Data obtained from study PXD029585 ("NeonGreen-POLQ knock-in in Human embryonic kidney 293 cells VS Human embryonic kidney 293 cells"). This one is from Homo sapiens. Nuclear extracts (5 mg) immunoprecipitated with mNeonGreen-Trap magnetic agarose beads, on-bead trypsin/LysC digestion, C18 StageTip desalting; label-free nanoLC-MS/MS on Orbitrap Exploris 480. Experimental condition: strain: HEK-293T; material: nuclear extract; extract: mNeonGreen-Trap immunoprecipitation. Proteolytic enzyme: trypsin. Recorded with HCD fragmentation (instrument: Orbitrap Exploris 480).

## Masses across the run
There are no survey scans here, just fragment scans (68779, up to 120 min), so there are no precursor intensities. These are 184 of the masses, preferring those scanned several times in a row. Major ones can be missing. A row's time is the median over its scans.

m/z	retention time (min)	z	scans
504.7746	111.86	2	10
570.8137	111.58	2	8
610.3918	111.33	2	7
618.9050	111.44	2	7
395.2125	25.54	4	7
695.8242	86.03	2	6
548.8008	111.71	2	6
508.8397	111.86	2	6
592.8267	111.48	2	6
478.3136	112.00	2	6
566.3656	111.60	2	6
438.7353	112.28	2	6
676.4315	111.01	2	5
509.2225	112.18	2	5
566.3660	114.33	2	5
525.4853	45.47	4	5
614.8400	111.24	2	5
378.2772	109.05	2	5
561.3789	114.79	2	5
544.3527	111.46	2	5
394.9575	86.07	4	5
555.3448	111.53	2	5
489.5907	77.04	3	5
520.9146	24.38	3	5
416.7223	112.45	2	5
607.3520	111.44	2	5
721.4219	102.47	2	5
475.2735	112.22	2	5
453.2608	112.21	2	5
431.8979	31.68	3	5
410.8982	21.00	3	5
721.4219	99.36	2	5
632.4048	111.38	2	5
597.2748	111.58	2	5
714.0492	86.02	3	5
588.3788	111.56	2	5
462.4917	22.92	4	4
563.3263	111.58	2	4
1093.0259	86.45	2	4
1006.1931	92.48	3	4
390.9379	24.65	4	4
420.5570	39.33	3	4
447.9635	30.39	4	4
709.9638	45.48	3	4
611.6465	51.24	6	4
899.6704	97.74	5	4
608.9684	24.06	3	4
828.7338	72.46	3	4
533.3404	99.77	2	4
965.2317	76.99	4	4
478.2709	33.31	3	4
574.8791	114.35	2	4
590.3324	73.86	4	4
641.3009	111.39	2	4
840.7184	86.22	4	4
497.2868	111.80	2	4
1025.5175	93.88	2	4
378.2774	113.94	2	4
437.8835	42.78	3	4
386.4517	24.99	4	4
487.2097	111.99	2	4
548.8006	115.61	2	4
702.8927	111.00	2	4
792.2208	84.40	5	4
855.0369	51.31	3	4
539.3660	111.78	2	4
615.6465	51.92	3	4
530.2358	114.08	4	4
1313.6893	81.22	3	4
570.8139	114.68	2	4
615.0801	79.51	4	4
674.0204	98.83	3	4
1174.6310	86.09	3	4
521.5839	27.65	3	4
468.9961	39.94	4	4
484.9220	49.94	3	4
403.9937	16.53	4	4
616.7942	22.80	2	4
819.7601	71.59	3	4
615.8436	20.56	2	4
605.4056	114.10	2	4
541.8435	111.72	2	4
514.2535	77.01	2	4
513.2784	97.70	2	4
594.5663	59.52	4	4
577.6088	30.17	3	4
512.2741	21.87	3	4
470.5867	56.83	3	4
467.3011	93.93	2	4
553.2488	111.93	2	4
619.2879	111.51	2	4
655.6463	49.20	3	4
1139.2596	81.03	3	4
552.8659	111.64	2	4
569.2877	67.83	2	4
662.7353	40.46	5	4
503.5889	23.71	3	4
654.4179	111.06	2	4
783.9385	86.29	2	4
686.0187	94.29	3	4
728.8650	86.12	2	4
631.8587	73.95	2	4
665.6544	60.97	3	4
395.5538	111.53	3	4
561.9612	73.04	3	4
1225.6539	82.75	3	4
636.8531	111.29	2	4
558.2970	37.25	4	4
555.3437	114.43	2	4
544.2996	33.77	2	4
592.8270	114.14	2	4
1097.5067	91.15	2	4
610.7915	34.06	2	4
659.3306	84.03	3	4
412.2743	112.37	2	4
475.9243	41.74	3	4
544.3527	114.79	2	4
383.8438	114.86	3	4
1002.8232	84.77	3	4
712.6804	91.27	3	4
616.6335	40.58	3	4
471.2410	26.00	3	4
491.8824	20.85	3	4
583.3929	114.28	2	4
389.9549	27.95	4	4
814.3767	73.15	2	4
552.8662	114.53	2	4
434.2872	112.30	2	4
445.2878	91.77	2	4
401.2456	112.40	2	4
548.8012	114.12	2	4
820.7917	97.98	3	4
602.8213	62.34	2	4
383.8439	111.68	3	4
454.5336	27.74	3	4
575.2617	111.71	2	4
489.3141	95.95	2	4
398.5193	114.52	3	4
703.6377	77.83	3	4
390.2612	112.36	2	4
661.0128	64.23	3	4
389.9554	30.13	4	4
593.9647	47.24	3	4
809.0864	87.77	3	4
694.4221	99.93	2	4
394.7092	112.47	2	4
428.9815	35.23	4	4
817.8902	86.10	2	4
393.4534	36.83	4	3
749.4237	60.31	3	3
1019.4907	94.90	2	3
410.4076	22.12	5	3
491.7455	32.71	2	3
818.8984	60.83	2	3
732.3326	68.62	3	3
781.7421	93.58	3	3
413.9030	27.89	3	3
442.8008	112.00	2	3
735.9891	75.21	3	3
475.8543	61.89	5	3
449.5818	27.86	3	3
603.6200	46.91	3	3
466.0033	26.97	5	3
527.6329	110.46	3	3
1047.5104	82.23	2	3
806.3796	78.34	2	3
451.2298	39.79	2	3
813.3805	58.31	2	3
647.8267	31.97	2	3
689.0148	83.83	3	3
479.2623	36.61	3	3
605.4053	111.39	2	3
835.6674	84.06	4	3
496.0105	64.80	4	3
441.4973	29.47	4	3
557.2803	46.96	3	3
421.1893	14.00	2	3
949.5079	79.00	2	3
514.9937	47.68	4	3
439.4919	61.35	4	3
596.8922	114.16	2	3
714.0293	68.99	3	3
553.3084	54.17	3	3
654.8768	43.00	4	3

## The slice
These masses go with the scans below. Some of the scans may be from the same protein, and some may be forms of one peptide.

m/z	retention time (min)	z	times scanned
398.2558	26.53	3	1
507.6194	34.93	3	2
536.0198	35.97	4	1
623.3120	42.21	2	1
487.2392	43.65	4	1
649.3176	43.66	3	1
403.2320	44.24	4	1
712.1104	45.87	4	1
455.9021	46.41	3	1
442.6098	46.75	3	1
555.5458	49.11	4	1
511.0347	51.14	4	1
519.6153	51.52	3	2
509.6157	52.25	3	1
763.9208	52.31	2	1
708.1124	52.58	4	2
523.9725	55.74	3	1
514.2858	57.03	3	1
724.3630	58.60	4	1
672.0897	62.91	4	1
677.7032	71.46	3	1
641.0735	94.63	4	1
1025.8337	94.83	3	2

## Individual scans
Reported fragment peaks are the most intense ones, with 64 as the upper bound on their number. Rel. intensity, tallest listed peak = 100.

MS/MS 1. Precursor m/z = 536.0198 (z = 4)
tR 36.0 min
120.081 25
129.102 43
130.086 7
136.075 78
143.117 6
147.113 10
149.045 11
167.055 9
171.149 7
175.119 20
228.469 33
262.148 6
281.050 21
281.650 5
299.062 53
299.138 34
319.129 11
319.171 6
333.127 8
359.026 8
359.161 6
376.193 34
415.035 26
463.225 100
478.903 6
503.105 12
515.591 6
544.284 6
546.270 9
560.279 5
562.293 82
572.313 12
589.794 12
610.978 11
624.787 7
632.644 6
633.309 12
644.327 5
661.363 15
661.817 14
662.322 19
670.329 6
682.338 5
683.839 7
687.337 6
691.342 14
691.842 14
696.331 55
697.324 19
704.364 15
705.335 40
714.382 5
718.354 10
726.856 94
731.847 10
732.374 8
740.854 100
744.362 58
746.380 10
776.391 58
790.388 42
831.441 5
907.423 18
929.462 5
Ions assigned: 562.293 (y5); 129.102 (y1-H2O); 790.388 (y7); 661.363 (y6); 147.113 (y1); 546.270 (y10++); 130.086 (y1-NH3); 281.650 (y5++); 644.327 (y12++)
First choice: (pyro)-QLVGLNMDPVVCVEVGDDKK (confidence 90%)

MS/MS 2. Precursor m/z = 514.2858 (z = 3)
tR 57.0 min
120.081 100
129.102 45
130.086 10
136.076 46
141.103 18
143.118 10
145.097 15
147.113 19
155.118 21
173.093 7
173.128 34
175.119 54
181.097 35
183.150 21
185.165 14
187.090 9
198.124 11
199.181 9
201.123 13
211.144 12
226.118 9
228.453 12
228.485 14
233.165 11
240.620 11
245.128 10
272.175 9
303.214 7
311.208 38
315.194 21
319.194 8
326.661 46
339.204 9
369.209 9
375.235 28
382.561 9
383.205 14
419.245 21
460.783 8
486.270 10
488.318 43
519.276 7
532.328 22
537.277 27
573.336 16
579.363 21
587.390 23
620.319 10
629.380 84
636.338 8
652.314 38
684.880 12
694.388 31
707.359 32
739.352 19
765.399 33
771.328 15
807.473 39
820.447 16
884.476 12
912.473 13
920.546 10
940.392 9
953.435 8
Ions assigned: 120.081 (imm(F)); 629.380 (y5); 175.119 (y1); 326.661 (b6++); 652.314 (b6); 765.399 (b7); 532.328 (y4); 419.245 (y3); 315.194 (y5++); 145.097 (a2); 383.205 (b7++); 912.473 (b8); 884.476 (a8); 684.880 (y11++); 173.093 (b2); 519.276 (b5-H2O)
First choice: TAHRADLFPILMR (confidence 99%)

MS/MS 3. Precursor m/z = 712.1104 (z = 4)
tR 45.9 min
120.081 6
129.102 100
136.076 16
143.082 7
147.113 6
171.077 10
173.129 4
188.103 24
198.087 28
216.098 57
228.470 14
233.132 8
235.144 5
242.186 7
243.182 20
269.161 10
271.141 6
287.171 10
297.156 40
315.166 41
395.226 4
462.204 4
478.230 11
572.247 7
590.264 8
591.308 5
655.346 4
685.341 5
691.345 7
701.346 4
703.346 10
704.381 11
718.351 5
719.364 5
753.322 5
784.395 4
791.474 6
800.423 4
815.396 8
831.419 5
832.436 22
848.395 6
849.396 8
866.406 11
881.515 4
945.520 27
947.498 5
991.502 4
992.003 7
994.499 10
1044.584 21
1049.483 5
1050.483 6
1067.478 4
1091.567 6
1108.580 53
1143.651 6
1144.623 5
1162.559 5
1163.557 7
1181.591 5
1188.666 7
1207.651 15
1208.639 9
Ions assigned: no ion series assigned
First choice: unidentified

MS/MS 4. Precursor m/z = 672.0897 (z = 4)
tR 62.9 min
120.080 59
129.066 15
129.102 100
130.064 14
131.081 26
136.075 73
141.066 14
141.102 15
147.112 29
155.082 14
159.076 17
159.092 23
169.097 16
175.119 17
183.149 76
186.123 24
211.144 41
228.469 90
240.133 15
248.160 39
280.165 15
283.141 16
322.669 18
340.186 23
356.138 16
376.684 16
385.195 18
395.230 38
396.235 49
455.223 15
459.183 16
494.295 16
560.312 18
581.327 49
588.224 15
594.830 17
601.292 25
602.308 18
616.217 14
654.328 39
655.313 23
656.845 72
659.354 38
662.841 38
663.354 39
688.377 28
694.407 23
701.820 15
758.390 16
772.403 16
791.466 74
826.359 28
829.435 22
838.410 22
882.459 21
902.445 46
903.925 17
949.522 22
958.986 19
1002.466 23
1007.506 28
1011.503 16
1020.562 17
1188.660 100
Ions assigned: 1188.660 (y12); 129.102 (y1-H2O); 183.149 (int. PL-CO); 791.466 (y7); 120.080 (imm(F)); 396.235 (y7++); 581.327 (y5); 902.445 (y17++); 211.144 (int. PL); 654.328 (b7-H2O); 663.354 (y13++); 248.160 (y2); 395.230 (y3); 147.112 (y1); 1007.506 (y19++); 131.081 (a2); 601.292 (b6); 186.123 (int. GK); 694.407 (y6); 655.313 (b7-NH3); 340.186 (int. PLE); 949.522 (y9); 882.459 (b9); 958.986 (y18++); 385.195 (b8++); 903.925 (b18-NH3++); 1020.562 (y10); 159.076 (b2); 594.830 (y12++); 1011.503 (b10); 772.403 (y15++); 169.097 (int. AP); 376.684 (b8-NH3++); 494.295 (y4); 356.138 (int. SMH); 240.133 (int. PAA); 455.223 (b5-H2O); 141.102 (int. AP-CO); 141.066 (b2-H2O)
First choice: GTGKEQAPLEMSMHPAASAPLSVFTK (confidence 99%)

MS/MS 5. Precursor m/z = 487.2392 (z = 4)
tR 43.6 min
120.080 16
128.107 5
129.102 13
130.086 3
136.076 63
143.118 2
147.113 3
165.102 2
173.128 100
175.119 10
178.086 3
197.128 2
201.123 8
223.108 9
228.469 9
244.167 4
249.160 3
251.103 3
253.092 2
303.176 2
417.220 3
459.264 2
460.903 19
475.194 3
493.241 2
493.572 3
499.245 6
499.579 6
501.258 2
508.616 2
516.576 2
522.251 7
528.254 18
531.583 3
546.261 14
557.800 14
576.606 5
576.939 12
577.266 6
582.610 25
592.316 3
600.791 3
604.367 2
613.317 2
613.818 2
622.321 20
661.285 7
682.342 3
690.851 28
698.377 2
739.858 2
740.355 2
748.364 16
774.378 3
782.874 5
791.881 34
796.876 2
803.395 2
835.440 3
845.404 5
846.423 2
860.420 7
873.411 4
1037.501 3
Ions assigned: 173.128 (a2); 136.076 (imm(Y)); 791.881 (y13++); 690.851 (y11++); 582.610 (y14+++); 622.321 (y10++); 460.903 (y11+++); 528.254 (y13+++); 748.364 (y12++); 557.800 (y9++); 546.261 (y4); 175.119 (y1); 223.108 (int. YS-CO); 201.123 (b2); 661.285 (y5); 499.579 (y12+++ isotope); 499.245 (y12+++); 782.874 (y13-H2O++); 845.404 (y7); 873.411 (y14++); 417.220 (y3); 774.378 (y6); 251.103 (int. YS); 682.342 (y11-NH3++); 253.092 (int. DH); 613.818 (y10-H2O++ isotope); 501.258 (y8++); 613.317 (y10-H2O++); 303.176 (y2)
First choice: SLYSDHELRALDENQR (confidence 99%)

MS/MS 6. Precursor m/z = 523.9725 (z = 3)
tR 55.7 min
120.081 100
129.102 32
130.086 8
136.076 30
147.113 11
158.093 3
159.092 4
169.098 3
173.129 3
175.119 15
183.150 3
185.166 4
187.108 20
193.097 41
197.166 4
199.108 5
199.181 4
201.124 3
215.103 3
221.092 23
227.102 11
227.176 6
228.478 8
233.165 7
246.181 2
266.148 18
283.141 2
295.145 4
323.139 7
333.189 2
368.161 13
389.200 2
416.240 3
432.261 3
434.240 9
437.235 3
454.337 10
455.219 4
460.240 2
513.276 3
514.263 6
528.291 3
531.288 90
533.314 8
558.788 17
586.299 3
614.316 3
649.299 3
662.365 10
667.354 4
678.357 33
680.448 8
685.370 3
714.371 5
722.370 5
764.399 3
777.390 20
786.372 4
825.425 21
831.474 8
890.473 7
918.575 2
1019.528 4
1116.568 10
Ions assigned: 129.102 (y1-H2O); 777.390 (y6); 558.788 (y9++); 147.113 (y1); 454.337 (b4); 662.365 (y5); 1116.568 (y9); 130.086 (y1-NH3); 890.473 (y7); 1019.528 (y8); 416.240 (y3-H2O); 389.200 (y6++)
First choice: KLLVPEIDEVMRK (confidence 99%)
Probable second peptide in the scan: GYFFPTSAR, 2+, precursor 523.26. Ions: 175.119 (y1); 221.092 (b2); 333.189 (y3); 368.161 (b3); 531.288 (y5); 678.357 (y6); 825.425 (y7)

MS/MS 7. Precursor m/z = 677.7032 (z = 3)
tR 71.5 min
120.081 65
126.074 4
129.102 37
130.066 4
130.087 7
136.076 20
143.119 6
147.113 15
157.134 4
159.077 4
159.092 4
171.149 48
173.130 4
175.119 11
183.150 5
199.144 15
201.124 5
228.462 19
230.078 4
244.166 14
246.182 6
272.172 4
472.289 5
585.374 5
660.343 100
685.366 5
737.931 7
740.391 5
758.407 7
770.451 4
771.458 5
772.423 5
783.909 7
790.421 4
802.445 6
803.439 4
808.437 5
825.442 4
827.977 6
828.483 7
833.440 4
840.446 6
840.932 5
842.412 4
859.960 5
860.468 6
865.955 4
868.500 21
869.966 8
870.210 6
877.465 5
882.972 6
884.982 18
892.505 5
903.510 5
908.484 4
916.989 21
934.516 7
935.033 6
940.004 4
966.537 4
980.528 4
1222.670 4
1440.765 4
Ions assigned: 120.081 (imm(F)); 171.149 (a2); 129.102 (y1-H2O); 916.989 (y16++); 884.982 (y16-CH4SO++); 199.144 (b2); 147.113 (y1); 737.931 (y13++); 130.087 (y1-NH3); 860.468 (y15++ isotope); 802.445 (y14++); 246.182 (y2); 892.505 (y8); 859.960 (y15++); 770.451 (y14-CH4SO++); 908.484 (y16-NH3++)
First choice: VVNDEEVVRVPLAFAM(ox)VK (confidence 90%)

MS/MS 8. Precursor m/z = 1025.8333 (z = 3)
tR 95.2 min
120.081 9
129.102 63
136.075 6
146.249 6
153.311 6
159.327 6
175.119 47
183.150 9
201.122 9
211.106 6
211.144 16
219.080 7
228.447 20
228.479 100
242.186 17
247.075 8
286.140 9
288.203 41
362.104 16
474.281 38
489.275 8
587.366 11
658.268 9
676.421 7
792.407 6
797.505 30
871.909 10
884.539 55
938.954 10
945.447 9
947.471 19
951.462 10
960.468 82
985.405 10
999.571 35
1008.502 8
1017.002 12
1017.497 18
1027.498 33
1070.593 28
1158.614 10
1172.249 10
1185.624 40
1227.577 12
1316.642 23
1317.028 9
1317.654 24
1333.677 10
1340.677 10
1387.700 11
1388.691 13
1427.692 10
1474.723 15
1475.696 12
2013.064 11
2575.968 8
Ions assigned: 884.539 (y7); 175.119 (y1); 288.203 (y2); 1185.624 (y10); 474.281 (y3); 999.571 (y8); 797.505 (y6); 1070.593 (y9); 1317.654 (y11 isotope); 1316.642 (y11); 242.186 (b2); 1474.723 (y13); 1387.700 (y12); 587.366 (y4); 871.909 (b16-NH3++)
First choice: KIPLMNGEEVDM(ox)DLSAMDADSPLLWIR (confidence 60%) / KIPLM(ox)NGEEVDMDLSAMDADSPLLWIR (confidence 40%)

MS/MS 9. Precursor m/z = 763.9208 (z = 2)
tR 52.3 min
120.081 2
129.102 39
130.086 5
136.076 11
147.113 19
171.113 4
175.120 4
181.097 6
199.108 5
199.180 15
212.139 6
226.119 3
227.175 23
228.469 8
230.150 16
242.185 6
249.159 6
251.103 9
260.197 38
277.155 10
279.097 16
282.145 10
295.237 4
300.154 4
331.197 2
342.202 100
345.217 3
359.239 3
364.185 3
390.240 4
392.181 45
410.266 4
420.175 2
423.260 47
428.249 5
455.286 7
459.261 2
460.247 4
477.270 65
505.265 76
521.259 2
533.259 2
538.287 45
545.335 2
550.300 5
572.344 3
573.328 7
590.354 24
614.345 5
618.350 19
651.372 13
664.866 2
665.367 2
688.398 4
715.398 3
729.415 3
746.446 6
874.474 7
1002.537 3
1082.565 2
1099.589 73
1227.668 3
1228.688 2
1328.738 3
Ions assigned: 1099.589 (y9); 282.145 (b3-H2O); 874.474 (y7); 181.097 (b2-H2O); 614.345 (y10++); 428.249 (b4); 550.300 (y9++); 199.108 (b2); 175.120 (y1); 171.113 (a2); 688.398 (y6); 300.154 (b3); 359.239 (y3); 1002.537 (y8); 1227.668 (y10); 1328.738 (y11); 715.398 (y12++); 1082.565 (y9-NH3); 665.367 (y11++ isotope); 664.866 (y11++)
First choice: PTTKPQWSLELAR (confidence 99%)

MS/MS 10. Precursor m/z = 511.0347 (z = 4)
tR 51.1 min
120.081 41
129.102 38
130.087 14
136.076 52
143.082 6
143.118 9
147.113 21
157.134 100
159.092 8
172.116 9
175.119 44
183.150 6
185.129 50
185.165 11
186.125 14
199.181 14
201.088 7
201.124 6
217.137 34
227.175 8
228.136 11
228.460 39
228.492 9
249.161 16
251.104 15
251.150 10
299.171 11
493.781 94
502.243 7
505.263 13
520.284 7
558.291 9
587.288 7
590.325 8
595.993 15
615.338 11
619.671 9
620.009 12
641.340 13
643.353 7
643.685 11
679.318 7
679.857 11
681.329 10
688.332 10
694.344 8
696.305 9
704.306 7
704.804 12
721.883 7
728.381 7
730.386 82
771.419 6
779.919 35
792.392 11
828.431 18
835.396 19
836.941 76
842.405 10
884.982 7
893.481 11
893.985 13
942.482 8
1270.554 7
Ions assigned: 157.134 (a2); 493.781 (y7++); 730.386 (y11++); 836.941 (y13++); 136.076 (imm(Y)); 185.129 (b2); 175.119 (y1); 779.919 (y12++); 828.431 (y13-NH3++); 595.993 (y14+++); 199.181 (int. II-CO); 893.985 (y14++ isotope); 620.009 (y15+++ isotope); 615.338 (y9++); 228.136 (int. LN); 679.857 (y10++); 643.685 (y16+++ isotope); 299.171 (int. ALN); 893.481 (y14++); 251.150 (int. IH); 619.671 (y15+++); 558.291 (y13+++); 227.175 (int. II); 520.284 (y12+++); 721.883 (y11-NH3++); 643.353 (y16+++); 884.982 (y14-NH3++); 201.124 (int. VT); 143.082 (int. AA)
First choice: LAALNVTEKDYREIIHR (confidence 99%)

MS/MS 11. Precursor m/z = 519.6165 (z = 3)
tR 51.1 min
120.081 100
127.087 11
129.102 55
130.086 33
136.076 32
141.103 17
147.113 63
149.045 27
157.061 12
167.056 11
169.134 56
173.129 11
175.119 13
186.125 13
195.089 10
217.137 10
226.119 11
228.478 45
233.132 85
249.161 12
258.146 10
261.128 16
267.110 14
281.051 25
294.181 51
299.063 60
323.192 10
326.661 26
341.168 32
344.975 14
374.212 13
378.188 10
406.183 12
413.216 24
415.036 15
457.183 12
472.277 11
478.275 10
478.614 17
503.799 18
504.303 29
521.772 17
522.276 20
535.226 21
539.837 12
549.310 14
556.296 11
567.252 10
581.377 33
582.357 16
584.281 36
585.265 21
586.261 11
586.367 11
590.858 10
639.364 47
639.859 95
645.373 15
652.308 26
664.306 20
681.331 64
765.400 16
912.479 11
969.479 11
Compared with scan 2, this peptide measures about 15.99 Da heavier. Recurring here: scan 2's b6, b6++, b7, b8 and y1. Moved by the same mass, divided by the ion's charge: scan 2's y5 to 645.373, y5++ to 323.192.
Ions assigned: 120.081 (imm(F)); 581.377 (y5-CH4SO); 326.661 (b6++); 652.308 (b6); 765.400 (b7); 645.373 (y5); 175.119 (y1); 912.479 (b8); 323.192 (y5++)
First choice: TAHRADLFPILM(ox)R (confidence 90%)

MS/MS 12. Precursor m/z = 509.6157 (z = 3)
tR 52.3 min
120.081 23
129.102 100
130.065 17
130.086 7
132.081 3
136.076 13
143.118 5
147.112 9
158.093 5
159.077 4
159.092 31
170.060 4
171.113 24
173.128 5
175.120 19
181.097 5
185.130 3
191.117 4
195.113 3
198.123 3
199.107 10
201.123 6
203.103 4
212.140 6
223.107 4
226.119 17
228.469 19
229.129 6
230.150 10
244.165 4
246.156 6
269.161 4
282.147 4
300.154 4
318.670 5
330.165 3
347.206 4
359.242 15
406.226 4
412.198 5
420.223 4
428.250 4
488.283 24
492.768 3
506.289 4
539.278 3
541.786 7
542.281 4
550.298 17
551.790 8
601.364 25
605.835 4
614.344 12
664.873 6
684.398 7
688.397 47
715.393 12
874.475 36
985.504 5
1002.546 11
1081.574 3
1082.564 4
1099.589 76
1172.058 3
The same neutral mass as scan 9, at another charge and at about the same time. Shared peaks include scan 9's y6, y7, y8, y9, y9++, y10++, y11++ and y12++.
Ions assigned: 1099.589 (y9); 688.397 (y6); 874.475 (y7); 159.092 (imm(W)); 601.364 (y5); 488.283 (y4); 171.113 (a2); 175.120 (y1); 226.119 (int. PQ); 550.298 (y9++); 359.242 (y3); 614.344 (y10++); 715.393 (y12++); 1002.546 (y8); 230.150 (int. TK); 199.107 (b2); 541.786 (y9-NH3++); 229.129 (y2-NH3); 201.123 (int. SL); 212.140 (int. TK-H2O); 664.873 (y11++); 246.156 (y2); 173.128 (int. SL-CO); 985.504 (y8-NH3); 412.198 (int. PQW); 158.093 (y1-NH3); 318.670 (b6-NH3++); 181.097 (b2-H2O); 420.223 (b7++); 428.250 (b4); 282.147 (b3-H2O); 203.103 (int. TT); 605.835 (y10-NH3++); 1082.564 (y9-NH3); 300.154 (b3); 185.130 (int. LA); 492.768 (y8-H2O++); 1081.574 (y9-H2O); 330.165 (int. SLE); 198.123 (int. PQ-CO)
First choice: PTTKPQWSLELAR (confidence 99%)

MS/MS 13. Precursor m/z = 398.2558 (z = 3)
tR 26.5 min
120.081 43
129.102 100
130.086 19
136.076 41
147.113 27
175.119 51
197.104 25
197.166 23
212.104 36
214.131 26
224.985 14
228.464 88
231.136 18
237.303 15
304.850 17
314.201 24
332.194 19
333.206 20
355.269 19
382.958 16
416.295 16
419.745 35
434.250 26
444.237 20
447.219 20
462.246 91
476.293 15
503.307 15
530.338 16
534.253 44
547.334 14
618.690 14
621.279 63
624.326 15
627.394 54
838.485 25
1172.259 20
Ions assigned: 627.394 (y5); 175.119 (y1); 419.745 (y7++); 838.485 (y7); 314.201 (y5++); 355.269 (b3); 530.338 (y4); 416.295 (y3); 476.293 (y8++)
First choice: KLIPNPNKIR (confidence 99%)

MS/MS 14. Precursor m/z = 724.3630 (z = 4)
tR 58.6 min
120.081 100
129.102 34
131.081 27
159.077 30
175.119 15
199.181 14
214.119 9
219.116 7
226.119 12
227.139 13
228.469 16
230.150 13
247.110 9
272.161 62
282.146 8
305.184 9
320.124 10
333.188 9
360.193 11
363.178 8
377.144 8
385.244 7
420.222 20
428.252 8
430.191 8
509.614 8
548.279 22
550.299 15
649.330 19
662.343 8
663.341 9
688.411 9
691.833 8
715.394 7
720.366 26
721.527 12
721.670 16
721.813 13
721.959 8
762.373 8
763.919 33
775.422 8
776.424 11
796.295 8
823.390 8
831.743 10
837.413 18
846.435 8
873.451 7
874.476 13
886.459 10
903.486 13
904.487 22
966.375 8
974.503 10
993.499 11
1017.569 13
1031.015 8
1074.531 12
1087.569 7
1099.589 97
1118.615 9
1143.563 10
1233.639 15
Against scan 9, this peptide measures about 1367.60 Da heavier. Recurring here: that scan's y1, y7, y9, y9++ and y12++.
Ions assigned: 1099.589 (y9); 272.161 (b3); 763.919 (y13++); 159.077 (b2); 131.081 (a2); 837.413 (y23+++); 550.299 (y9++); 175.119 (y1); 874.476 (y7); 1074.531 (y20++); 363.178 (int. PQH); 762.373 (y21+++); 1031.015 (y19++); 509.614 (y13+++); 428.252 (int. PTTK); 385.244 (b4); 715.394 (y12++)
First choice: SALIPQHSAGCDSTPTTKPQWSLELAR (confidence 90%)

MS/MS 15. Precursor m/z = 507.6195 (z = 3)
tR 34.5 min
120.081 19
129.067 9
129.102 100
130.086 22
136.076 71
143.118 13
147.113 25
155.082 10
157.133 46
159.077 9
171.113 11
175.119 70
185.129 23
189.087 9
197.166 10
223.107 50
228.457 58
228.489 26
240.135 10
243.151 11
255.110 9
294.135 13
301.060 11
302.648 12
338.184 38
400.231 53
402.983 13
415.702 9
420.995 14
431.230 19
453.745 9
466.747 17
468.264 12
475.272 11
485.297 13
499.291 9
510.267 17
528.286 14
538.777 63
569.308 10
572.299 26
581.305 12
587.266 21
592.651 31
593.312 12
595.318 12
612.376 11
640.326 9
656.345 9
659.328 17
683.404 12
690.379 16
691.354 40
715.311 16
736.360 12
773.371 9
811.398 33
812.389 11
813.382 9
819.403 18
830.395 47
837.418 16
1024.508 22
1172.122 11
Ions assigned: 136.076 (imm(Y)); 175.119 (y1); 338.184 (y2); 811.398 (y6); 1024.508 (y8); 581.305 (y4)
First choice: KLAALNVTEKDYR (confidence 99%)
Probable second peptide in the scan: DRPAM(ox)QLYQPGAR, 3+, precursor 506.92. Ions: 400.231 (y4); 528.286 (y5); 587.266 (b5); 691.354 (y6)

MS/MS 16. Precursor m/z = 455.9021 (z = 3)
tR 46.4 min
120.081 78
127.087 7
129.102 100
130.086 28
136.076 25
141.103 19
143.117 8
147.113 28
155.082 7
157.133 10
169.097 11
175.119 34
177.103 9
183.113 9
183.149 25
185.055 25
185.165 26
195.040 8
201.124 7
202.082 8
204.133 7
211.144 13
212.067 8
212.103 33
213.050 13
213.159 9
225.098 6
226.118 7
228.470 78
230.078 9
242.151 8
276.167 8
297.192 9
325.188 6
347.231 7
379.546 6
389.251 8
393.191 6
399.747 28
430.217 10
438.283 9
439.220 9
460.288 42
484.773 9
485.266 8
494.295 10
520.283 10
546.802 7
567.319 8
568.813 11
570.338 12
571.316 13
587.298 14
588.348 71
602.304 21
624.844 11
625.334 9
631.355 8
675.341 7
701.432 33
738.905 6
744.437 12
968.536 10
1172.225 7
Ions assigned: 129.102 (y1-H2O); 120.081 (imm(F)); 147.113 (y1); 130.086 (y1-NH3); 213.050 (b2-NH3); 744.437 (y6); 568.813 (y10++); 520.283 (y9++); 968.536 (y8); 494.295 (y4); 230.078 (b2); 484.773 (y8++); 631.355 (y5); 202.082 (a2); 212.067 (b2-H2O); 347.231 (y3); 379.546 (y10+++)
First choice: DNPASHLHFSIK (confidence 99%)
Probable second peptide in the scan: GGPLQALTR, 2+, precursor 456.77. Ions: 175.119 (y1); 212.103 (b3); 276.167 (y2); 325.188 (b4); 389.251 (y3); 460.288 (y4); 588.348 (y5); 701.432 (y6)

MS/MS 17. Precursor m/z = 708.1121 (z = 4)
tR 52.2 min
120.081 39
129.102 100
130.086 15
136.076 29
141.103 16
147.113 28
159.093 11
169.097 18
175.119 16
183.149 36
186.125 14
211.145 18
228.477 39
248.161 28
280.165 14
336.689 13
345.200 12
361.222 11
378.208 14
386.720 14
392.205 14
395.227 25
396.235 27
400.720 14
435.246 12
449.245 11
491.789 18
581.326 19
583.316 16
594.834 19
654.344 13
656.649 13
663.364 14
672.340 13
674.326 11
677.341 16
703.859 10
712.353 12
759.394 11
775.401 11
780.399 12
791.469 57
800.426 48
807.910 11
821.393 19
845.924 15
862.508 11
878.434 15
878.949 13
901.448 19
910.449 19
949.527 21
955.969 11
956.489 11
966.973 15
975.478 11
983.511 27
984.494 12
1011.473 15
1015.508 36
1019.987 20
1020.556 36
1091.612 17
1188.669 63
Compared with scan 4, this peptide measures about 144.09 Da heavier. The peaks in common include that scan's y5, y7, y7++, y9, y10, y12, y12++ and y13++.
Ions assigned: 129.102 (y1-H2O); 1188.669 (y12); 791.469 (y7); 800.426 (b8); 120.081 (imm(F)); 1020.556 (y10); 1015.508 (y19++); 183.149 (int. PL-CO); 248.161 (y2); 147.113 (y1); 396.235 (y7++); 983.511 (y19-CH4SO++); 395.227 (y3); 949.527 (y9); 1019.987 (b20++); 910.449 (y17++); 594.834 (y12++); 821.393 (b15++); 901.448 (y17-H2O++); 581.326 (y5); 169.097 (b2-NH3); 211.145 (int. PL); 1091.612 (y11); 677.341 (y19+++); 583.316 (b6-H2O); 1011.473 (b20-NH3++); 966.973 (y18++); 130.086 (y1-NH3); 845.924 (y16++); 378.208 (y3-NH3); 186.125 (b2); 392.205 (b8-NH3++); 400.720 (b8++); 663.364 (y13++); 656.649 (b19+++); 712.353 (b7-NH3); 780.399 (y15++); 975.478 (b19-H2O++); 449.245 (b9++); 862.508 (y8); 703.859 (precursor-NH3++++)
First choice: KGTGKEQAPLEMSM(ox)HPAASAPLSVFTK (confidence 90%) / KGTGKEQAPLEM(ox)SMHPAASAPLSVFTK (confidence 10%)

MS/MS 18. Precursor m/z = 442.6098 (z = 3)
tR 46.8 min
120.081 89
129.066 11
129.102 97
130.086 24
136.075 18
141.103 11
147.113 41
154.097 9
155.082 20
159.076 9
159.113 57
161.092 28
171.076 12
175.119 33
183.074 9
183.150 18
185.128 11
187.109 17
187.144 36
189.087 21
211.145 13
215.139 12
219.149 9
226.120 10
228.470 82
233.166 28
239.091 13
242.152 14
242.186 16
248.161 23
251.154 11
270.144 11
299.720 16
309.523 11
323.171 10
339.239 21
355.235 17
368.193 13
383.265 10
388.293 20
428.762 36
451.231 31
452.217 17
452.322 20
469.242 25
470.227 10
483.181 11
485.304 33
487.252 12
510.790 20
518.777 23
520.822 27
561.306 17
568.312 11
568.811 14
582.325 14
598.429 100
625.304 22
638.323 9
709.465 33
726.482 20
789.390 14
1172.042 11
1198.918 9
Ions assigned: 598.429 (y5); 129.102 (y1-H2O); 147.113 (y1); 709.465 (y6-NH3); 469.242 (b5-H2O); 130.086 (y1-NH3); 339.239 (int. PLK); 452.322 (int. PLKI); 388.293 (y3); 726.482 (y6); 355.235 (y6-NH3++); 299.720 (y5++); 242.186 (y2-H2O); 582.325 (b6-H2O); 368.193 (b4-H2O); 487.252 (b5); 470.227 (b5-NH3); 183.074 (b2-NH3)
First choice: QASVTLQPLKIK (confidence 90%)

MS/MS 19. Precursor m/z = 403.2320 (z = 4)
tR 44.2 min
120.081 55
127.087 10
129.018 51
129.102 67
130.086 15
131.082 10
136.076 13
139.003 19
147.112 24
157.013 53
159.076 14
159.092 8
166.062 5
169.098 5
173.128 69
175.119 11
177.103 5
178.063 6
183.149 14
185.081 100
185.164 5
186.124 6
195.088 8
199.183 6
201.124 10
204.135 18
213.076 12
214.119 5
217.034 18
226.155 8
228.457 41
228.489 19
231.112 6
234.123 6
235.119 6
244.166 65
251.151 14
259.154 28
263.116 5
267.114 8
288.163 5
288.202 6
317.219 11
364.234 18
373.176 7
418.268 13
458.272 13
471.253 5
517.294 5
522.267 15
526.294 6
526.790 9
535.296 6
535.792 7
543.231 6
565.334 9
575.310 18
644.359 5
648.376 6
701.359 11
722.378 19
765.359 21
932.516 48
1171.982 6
Ions assigned: 129.102 (y1-H2O); 120.081 (imm(F)); 932.516 (y9); 147.112 (y1); 722.378 (y7); 575.310 (y6); 364.234 (int. LLH); 130.086 (y1-NH3); 159.076 (b2); 131.082 (a2); 526.790 (y10-NH3++); 535.296 (y10++); 526.294 (y10-H2O++); 648.376 (y12++); 288.163 (y6++); 214.119 (int. GGV)
First choice: TGGVLLHPIFGGGKEK (confidence 90%)

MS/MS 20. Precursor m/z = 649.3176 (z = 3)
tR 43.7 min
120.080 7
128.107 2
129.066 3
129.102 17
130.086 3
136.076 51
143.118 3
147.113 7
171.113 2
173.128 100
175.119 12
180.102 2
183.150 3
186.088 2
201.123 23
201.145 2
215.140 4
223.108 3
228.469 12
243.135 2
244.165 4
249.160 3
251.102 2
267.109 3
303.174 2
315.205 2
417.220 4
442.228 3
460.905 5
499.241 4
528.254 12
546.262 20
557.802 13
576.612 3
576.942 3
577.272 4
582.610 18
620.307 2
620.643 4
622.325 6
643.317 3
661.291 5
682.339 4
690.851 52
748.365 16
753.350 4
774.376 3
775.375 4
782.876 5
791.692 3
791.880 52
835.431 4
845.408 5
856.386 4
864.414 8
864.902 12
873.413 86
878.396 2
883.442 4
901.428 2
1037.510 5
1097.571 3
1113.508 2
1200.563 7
Same neutral mass as scan 5, at another charge and at about the same time. The peaks in common include that scan's y7, y9++, y10++, y11++, y12++, y13++, y14++ and y14+++.
Ions assigned: 173.128 (a2); 873.413 (y14++); 690.851 (y11++); 791.880 (y13++); 136.076 (imm(Y)); 201.123 (b2); 546.262 (y4); 582.610 (y14+++); 748.365 (y12++); 557.802 (y9++); 864.902 (y14-NH3++); 528.254 (y4-H2O); 175.119 (y1); 864.414 (y14-H2O++); 622.325 (y10++); 845.408 (y7); 782.876 (y13-H2O++); 661.291 (y5); 215.140 (int. EL-CO); 682.339 (y11-NH3++); 620.643 (y15+++ isotope); 417.220 (y3); 643.317 (precursor-H2O+++); 267.109 (int. HE); 774.376 (y6); 223.108 (int. YS-CO); 1097.571 (y9-NH3); 620.307 (y15+++); 243.135 (int. EL); 303.174 (y2); 251.102 (int. YS)
First choice: SLYSDHELRALDENQR (confidence 99%)

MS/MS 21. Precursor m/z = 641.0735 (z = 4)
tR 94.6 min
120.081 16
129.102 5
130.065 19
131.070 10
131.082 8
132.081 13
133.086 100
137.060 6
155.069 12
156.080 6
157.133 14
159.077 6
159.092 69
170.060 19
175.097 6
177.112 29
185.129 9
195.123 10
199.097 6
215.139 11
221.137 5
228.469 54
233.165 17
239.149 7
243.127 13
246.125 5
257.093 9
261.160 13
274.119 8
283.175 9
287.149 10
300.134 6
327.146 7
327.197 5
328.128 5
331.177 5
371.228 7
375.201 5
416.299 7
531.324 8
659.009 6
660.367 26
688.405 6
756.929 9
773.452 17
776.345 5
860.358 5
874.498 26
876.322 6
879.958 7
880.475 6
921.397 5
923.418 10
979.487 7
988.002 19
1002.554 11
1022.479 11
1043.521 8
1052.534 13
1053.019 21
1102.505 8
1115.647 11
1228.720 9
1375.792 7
Ions assigned: 159.092 (imm(W)); 660.367 (y5); 874.498 (y7); 988.002 (y16++); 773.452 (y6); 120.081 (imm(F)); 1052.534 (y17++); 1002.554 (y8); 1115.647 (y9); 1228.720 (y10); 756.929 (y12++); 531.324 (y4); 1043.521 (y17-H2O++); 274.119 (b2); 1375.792 (y11); 327.146 (b3-H2O); 879.958 (y14++); 979.487 (y16-NH3++); 416.299 (y3); 688.405 (y11++); 659.009 (y16+++); 246.125 (a2); 129.102 (y1-H2O)
First choice: WSALESEDMHFILQTLEDRLK (confidence 99%)

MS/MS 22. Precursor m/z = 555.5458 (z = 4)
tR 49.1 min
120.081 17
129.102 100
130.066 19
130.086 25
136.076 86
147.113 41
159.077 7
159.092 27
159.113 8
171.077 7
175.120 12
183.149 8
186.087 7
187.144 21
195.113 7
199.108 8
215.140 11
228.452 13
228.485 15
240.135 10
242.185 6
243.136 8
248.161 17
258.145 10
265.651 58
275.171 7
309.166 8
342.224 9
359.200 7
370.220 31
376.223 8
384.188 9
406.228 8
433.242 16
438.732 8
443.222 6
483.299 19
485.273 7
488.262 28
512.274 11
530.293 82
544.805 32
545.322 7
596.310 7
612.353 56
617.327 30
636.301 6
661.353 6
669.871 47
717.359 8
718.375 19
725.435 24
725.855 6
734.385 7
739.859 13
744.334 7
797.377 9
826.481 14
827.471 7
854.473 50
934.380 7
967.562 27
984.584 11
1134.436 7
Ions assigned: 129.102 (y1-H2O); 136.076 (imm(Y)); 530.293 (y5); 265.651 (y5++); 612.353 (b5); 854.473 (b7); 669.871 (b11++); 147.113 (y1); 370.220 (b3); 617.327 (y6); 967.562 (b8); 130.086 (y1-NH3); 725.435 (b6); 483.299 (b4); 718.375 (y7); 433.242 (y4); 826.481 (a7); 215.140 (int. LE-CO); 512.274 (y5-H2O); 258.145 (y2-NH3); 384.188 (int. PGTQ); 342.224 (a3); 243.136 (int. LE); 309.166 (y6++); 376.223 (y3); 359.200 (y3-NH3); 485.273 (int. IKQD); 159.077 (int. GT); 275.171 (y2); 596.310 (b15+++); 242.185 (int. IK); 661.353 (b11-NH3++)
First choice: RNVLELEIKQDYTSPGTQK (confidence 99%)

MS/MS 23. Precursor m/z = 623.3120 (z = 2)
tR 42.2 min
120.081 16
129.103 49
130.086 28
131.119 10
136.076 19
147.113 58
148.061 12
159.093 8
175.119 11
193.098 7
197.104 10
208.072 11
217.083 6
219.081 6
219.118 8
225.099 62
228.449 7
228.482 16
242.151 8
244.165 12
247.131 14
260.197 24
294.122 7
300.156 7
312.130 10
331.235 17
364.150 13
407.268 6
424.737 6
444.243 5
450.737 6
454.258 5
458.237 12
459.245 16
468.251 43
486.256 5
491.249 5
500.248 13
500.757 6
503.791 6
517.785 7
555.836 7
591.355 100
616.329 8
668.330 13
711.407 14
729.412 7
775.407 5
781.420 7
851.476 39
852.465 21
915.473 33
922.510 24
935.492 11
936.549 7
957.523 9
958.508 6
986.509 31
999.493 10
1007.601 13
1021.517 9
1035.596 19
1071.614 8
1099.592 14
Ions assigned: 225.099 (b2); 852.465 (b8); 459.245 (y8-NH3++); 247.131 (y2); 500.248 (b9++); 668.330 (b6); 148.061 (y1); 935.492 (b9-CH4SO); 999.493 (b9); 312.130 (b3); 197.104 (a2); 1021.517 (y9); 957.523 (y9-CH4SO); 781.420 (b7); 300.156 (int. DLA); 294.122 (b3-H2O); 444.243 (int. SLKD); 491.249 (b9-H2O++)
First choice: SHSLKDLAM(ox)VE (confidence 99%)

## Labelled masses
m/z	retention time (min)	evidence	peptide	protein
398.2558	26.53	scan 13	KLIPNPNKIR	RPP38
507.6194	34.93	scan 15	KLAALNVTEKDYR	UTP20
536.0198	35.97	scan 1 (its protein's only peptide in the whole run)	(pyro)-QLVGLNMDPVVCVEVGDDKK	OTOF (rests on one peptide)
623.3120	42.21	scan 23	SHSLKDLAM(ox)VE	UTP20
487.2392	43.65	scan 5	SLYSDHELRALDENQR	MRPL46
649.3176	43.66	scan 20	SLYSDHELRALDENQR	MRPL46
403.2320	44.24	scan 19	TGGVLLHPIFGGGKEK	TAF2
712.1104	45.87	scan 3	unassigned	-
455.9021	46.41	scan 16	DNPASHLHFSIK	TAF2
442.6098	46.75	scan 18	QASVTLQPLKIK	RPP38
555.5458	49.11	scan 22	RNVLELEIKQDYTSPGTQK	TAF2
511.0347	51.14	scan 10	LAALNVTEKDYREIIHR	UTP20
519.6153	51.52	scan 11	TAHRADLFPILM(ox)R	UTP20
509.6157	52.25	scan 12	PTTKPQWSLELAR	TAF2
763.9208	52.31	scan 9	PTTKPQWSLELAR	TAF2
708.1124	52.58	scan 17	KGTGKEQAPLEMSM(ox)HPAASAPLSVFTK (site uncertain)	TAF2
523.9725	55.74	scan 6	KLLVPEIDEVMRK	UTP20
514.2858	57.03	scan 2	TAHRADLFPILMR	UTP20
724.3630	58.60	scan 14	SALIPQHSAGCDSTPTTKPQWSLELAR	TAF2
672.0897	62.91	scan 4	GTGKEQAPLEMSMHPAASAPLSVFTK	TAF2
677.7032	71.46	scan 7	VVNDEEVVRVPLAFAM(ox)VK	UTP20
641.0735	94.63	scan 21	WSALESEDMHFILQTLEDRLK	RPP38
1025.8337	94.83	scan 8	KIPLMNGEEVDM(ox)DLSAMDADSPLLWIR (site uncertain)	TAF2

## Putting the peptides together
- Scans 2, 6, 7, 10, 11, 15 and 23: 6 peptides of Small subunit processome component 20 homolog (UTP20, O75691). These scans cover residues 1002-1014, 1503-1520, 1812-1829, 2235-2247 and 2775-2785 of its 2785 residues.
- Scans 4, 8, 9, 12, 14, 16, 17, 19 and 22: 8 peptides of Transcription initiation factor TFIID subunit 2 (TAF2, Q6P1X5). These scans cover residues 409-436, 541-559, 603-629 and 1083-1136 of its 1199 residues.
- Scans 13, 18 and 21: 3 peptides of Ribonuclease P protein subunit p38 (RPP38, P78345). These scans cover residues 33-53 and 251-272 of its 283 residues.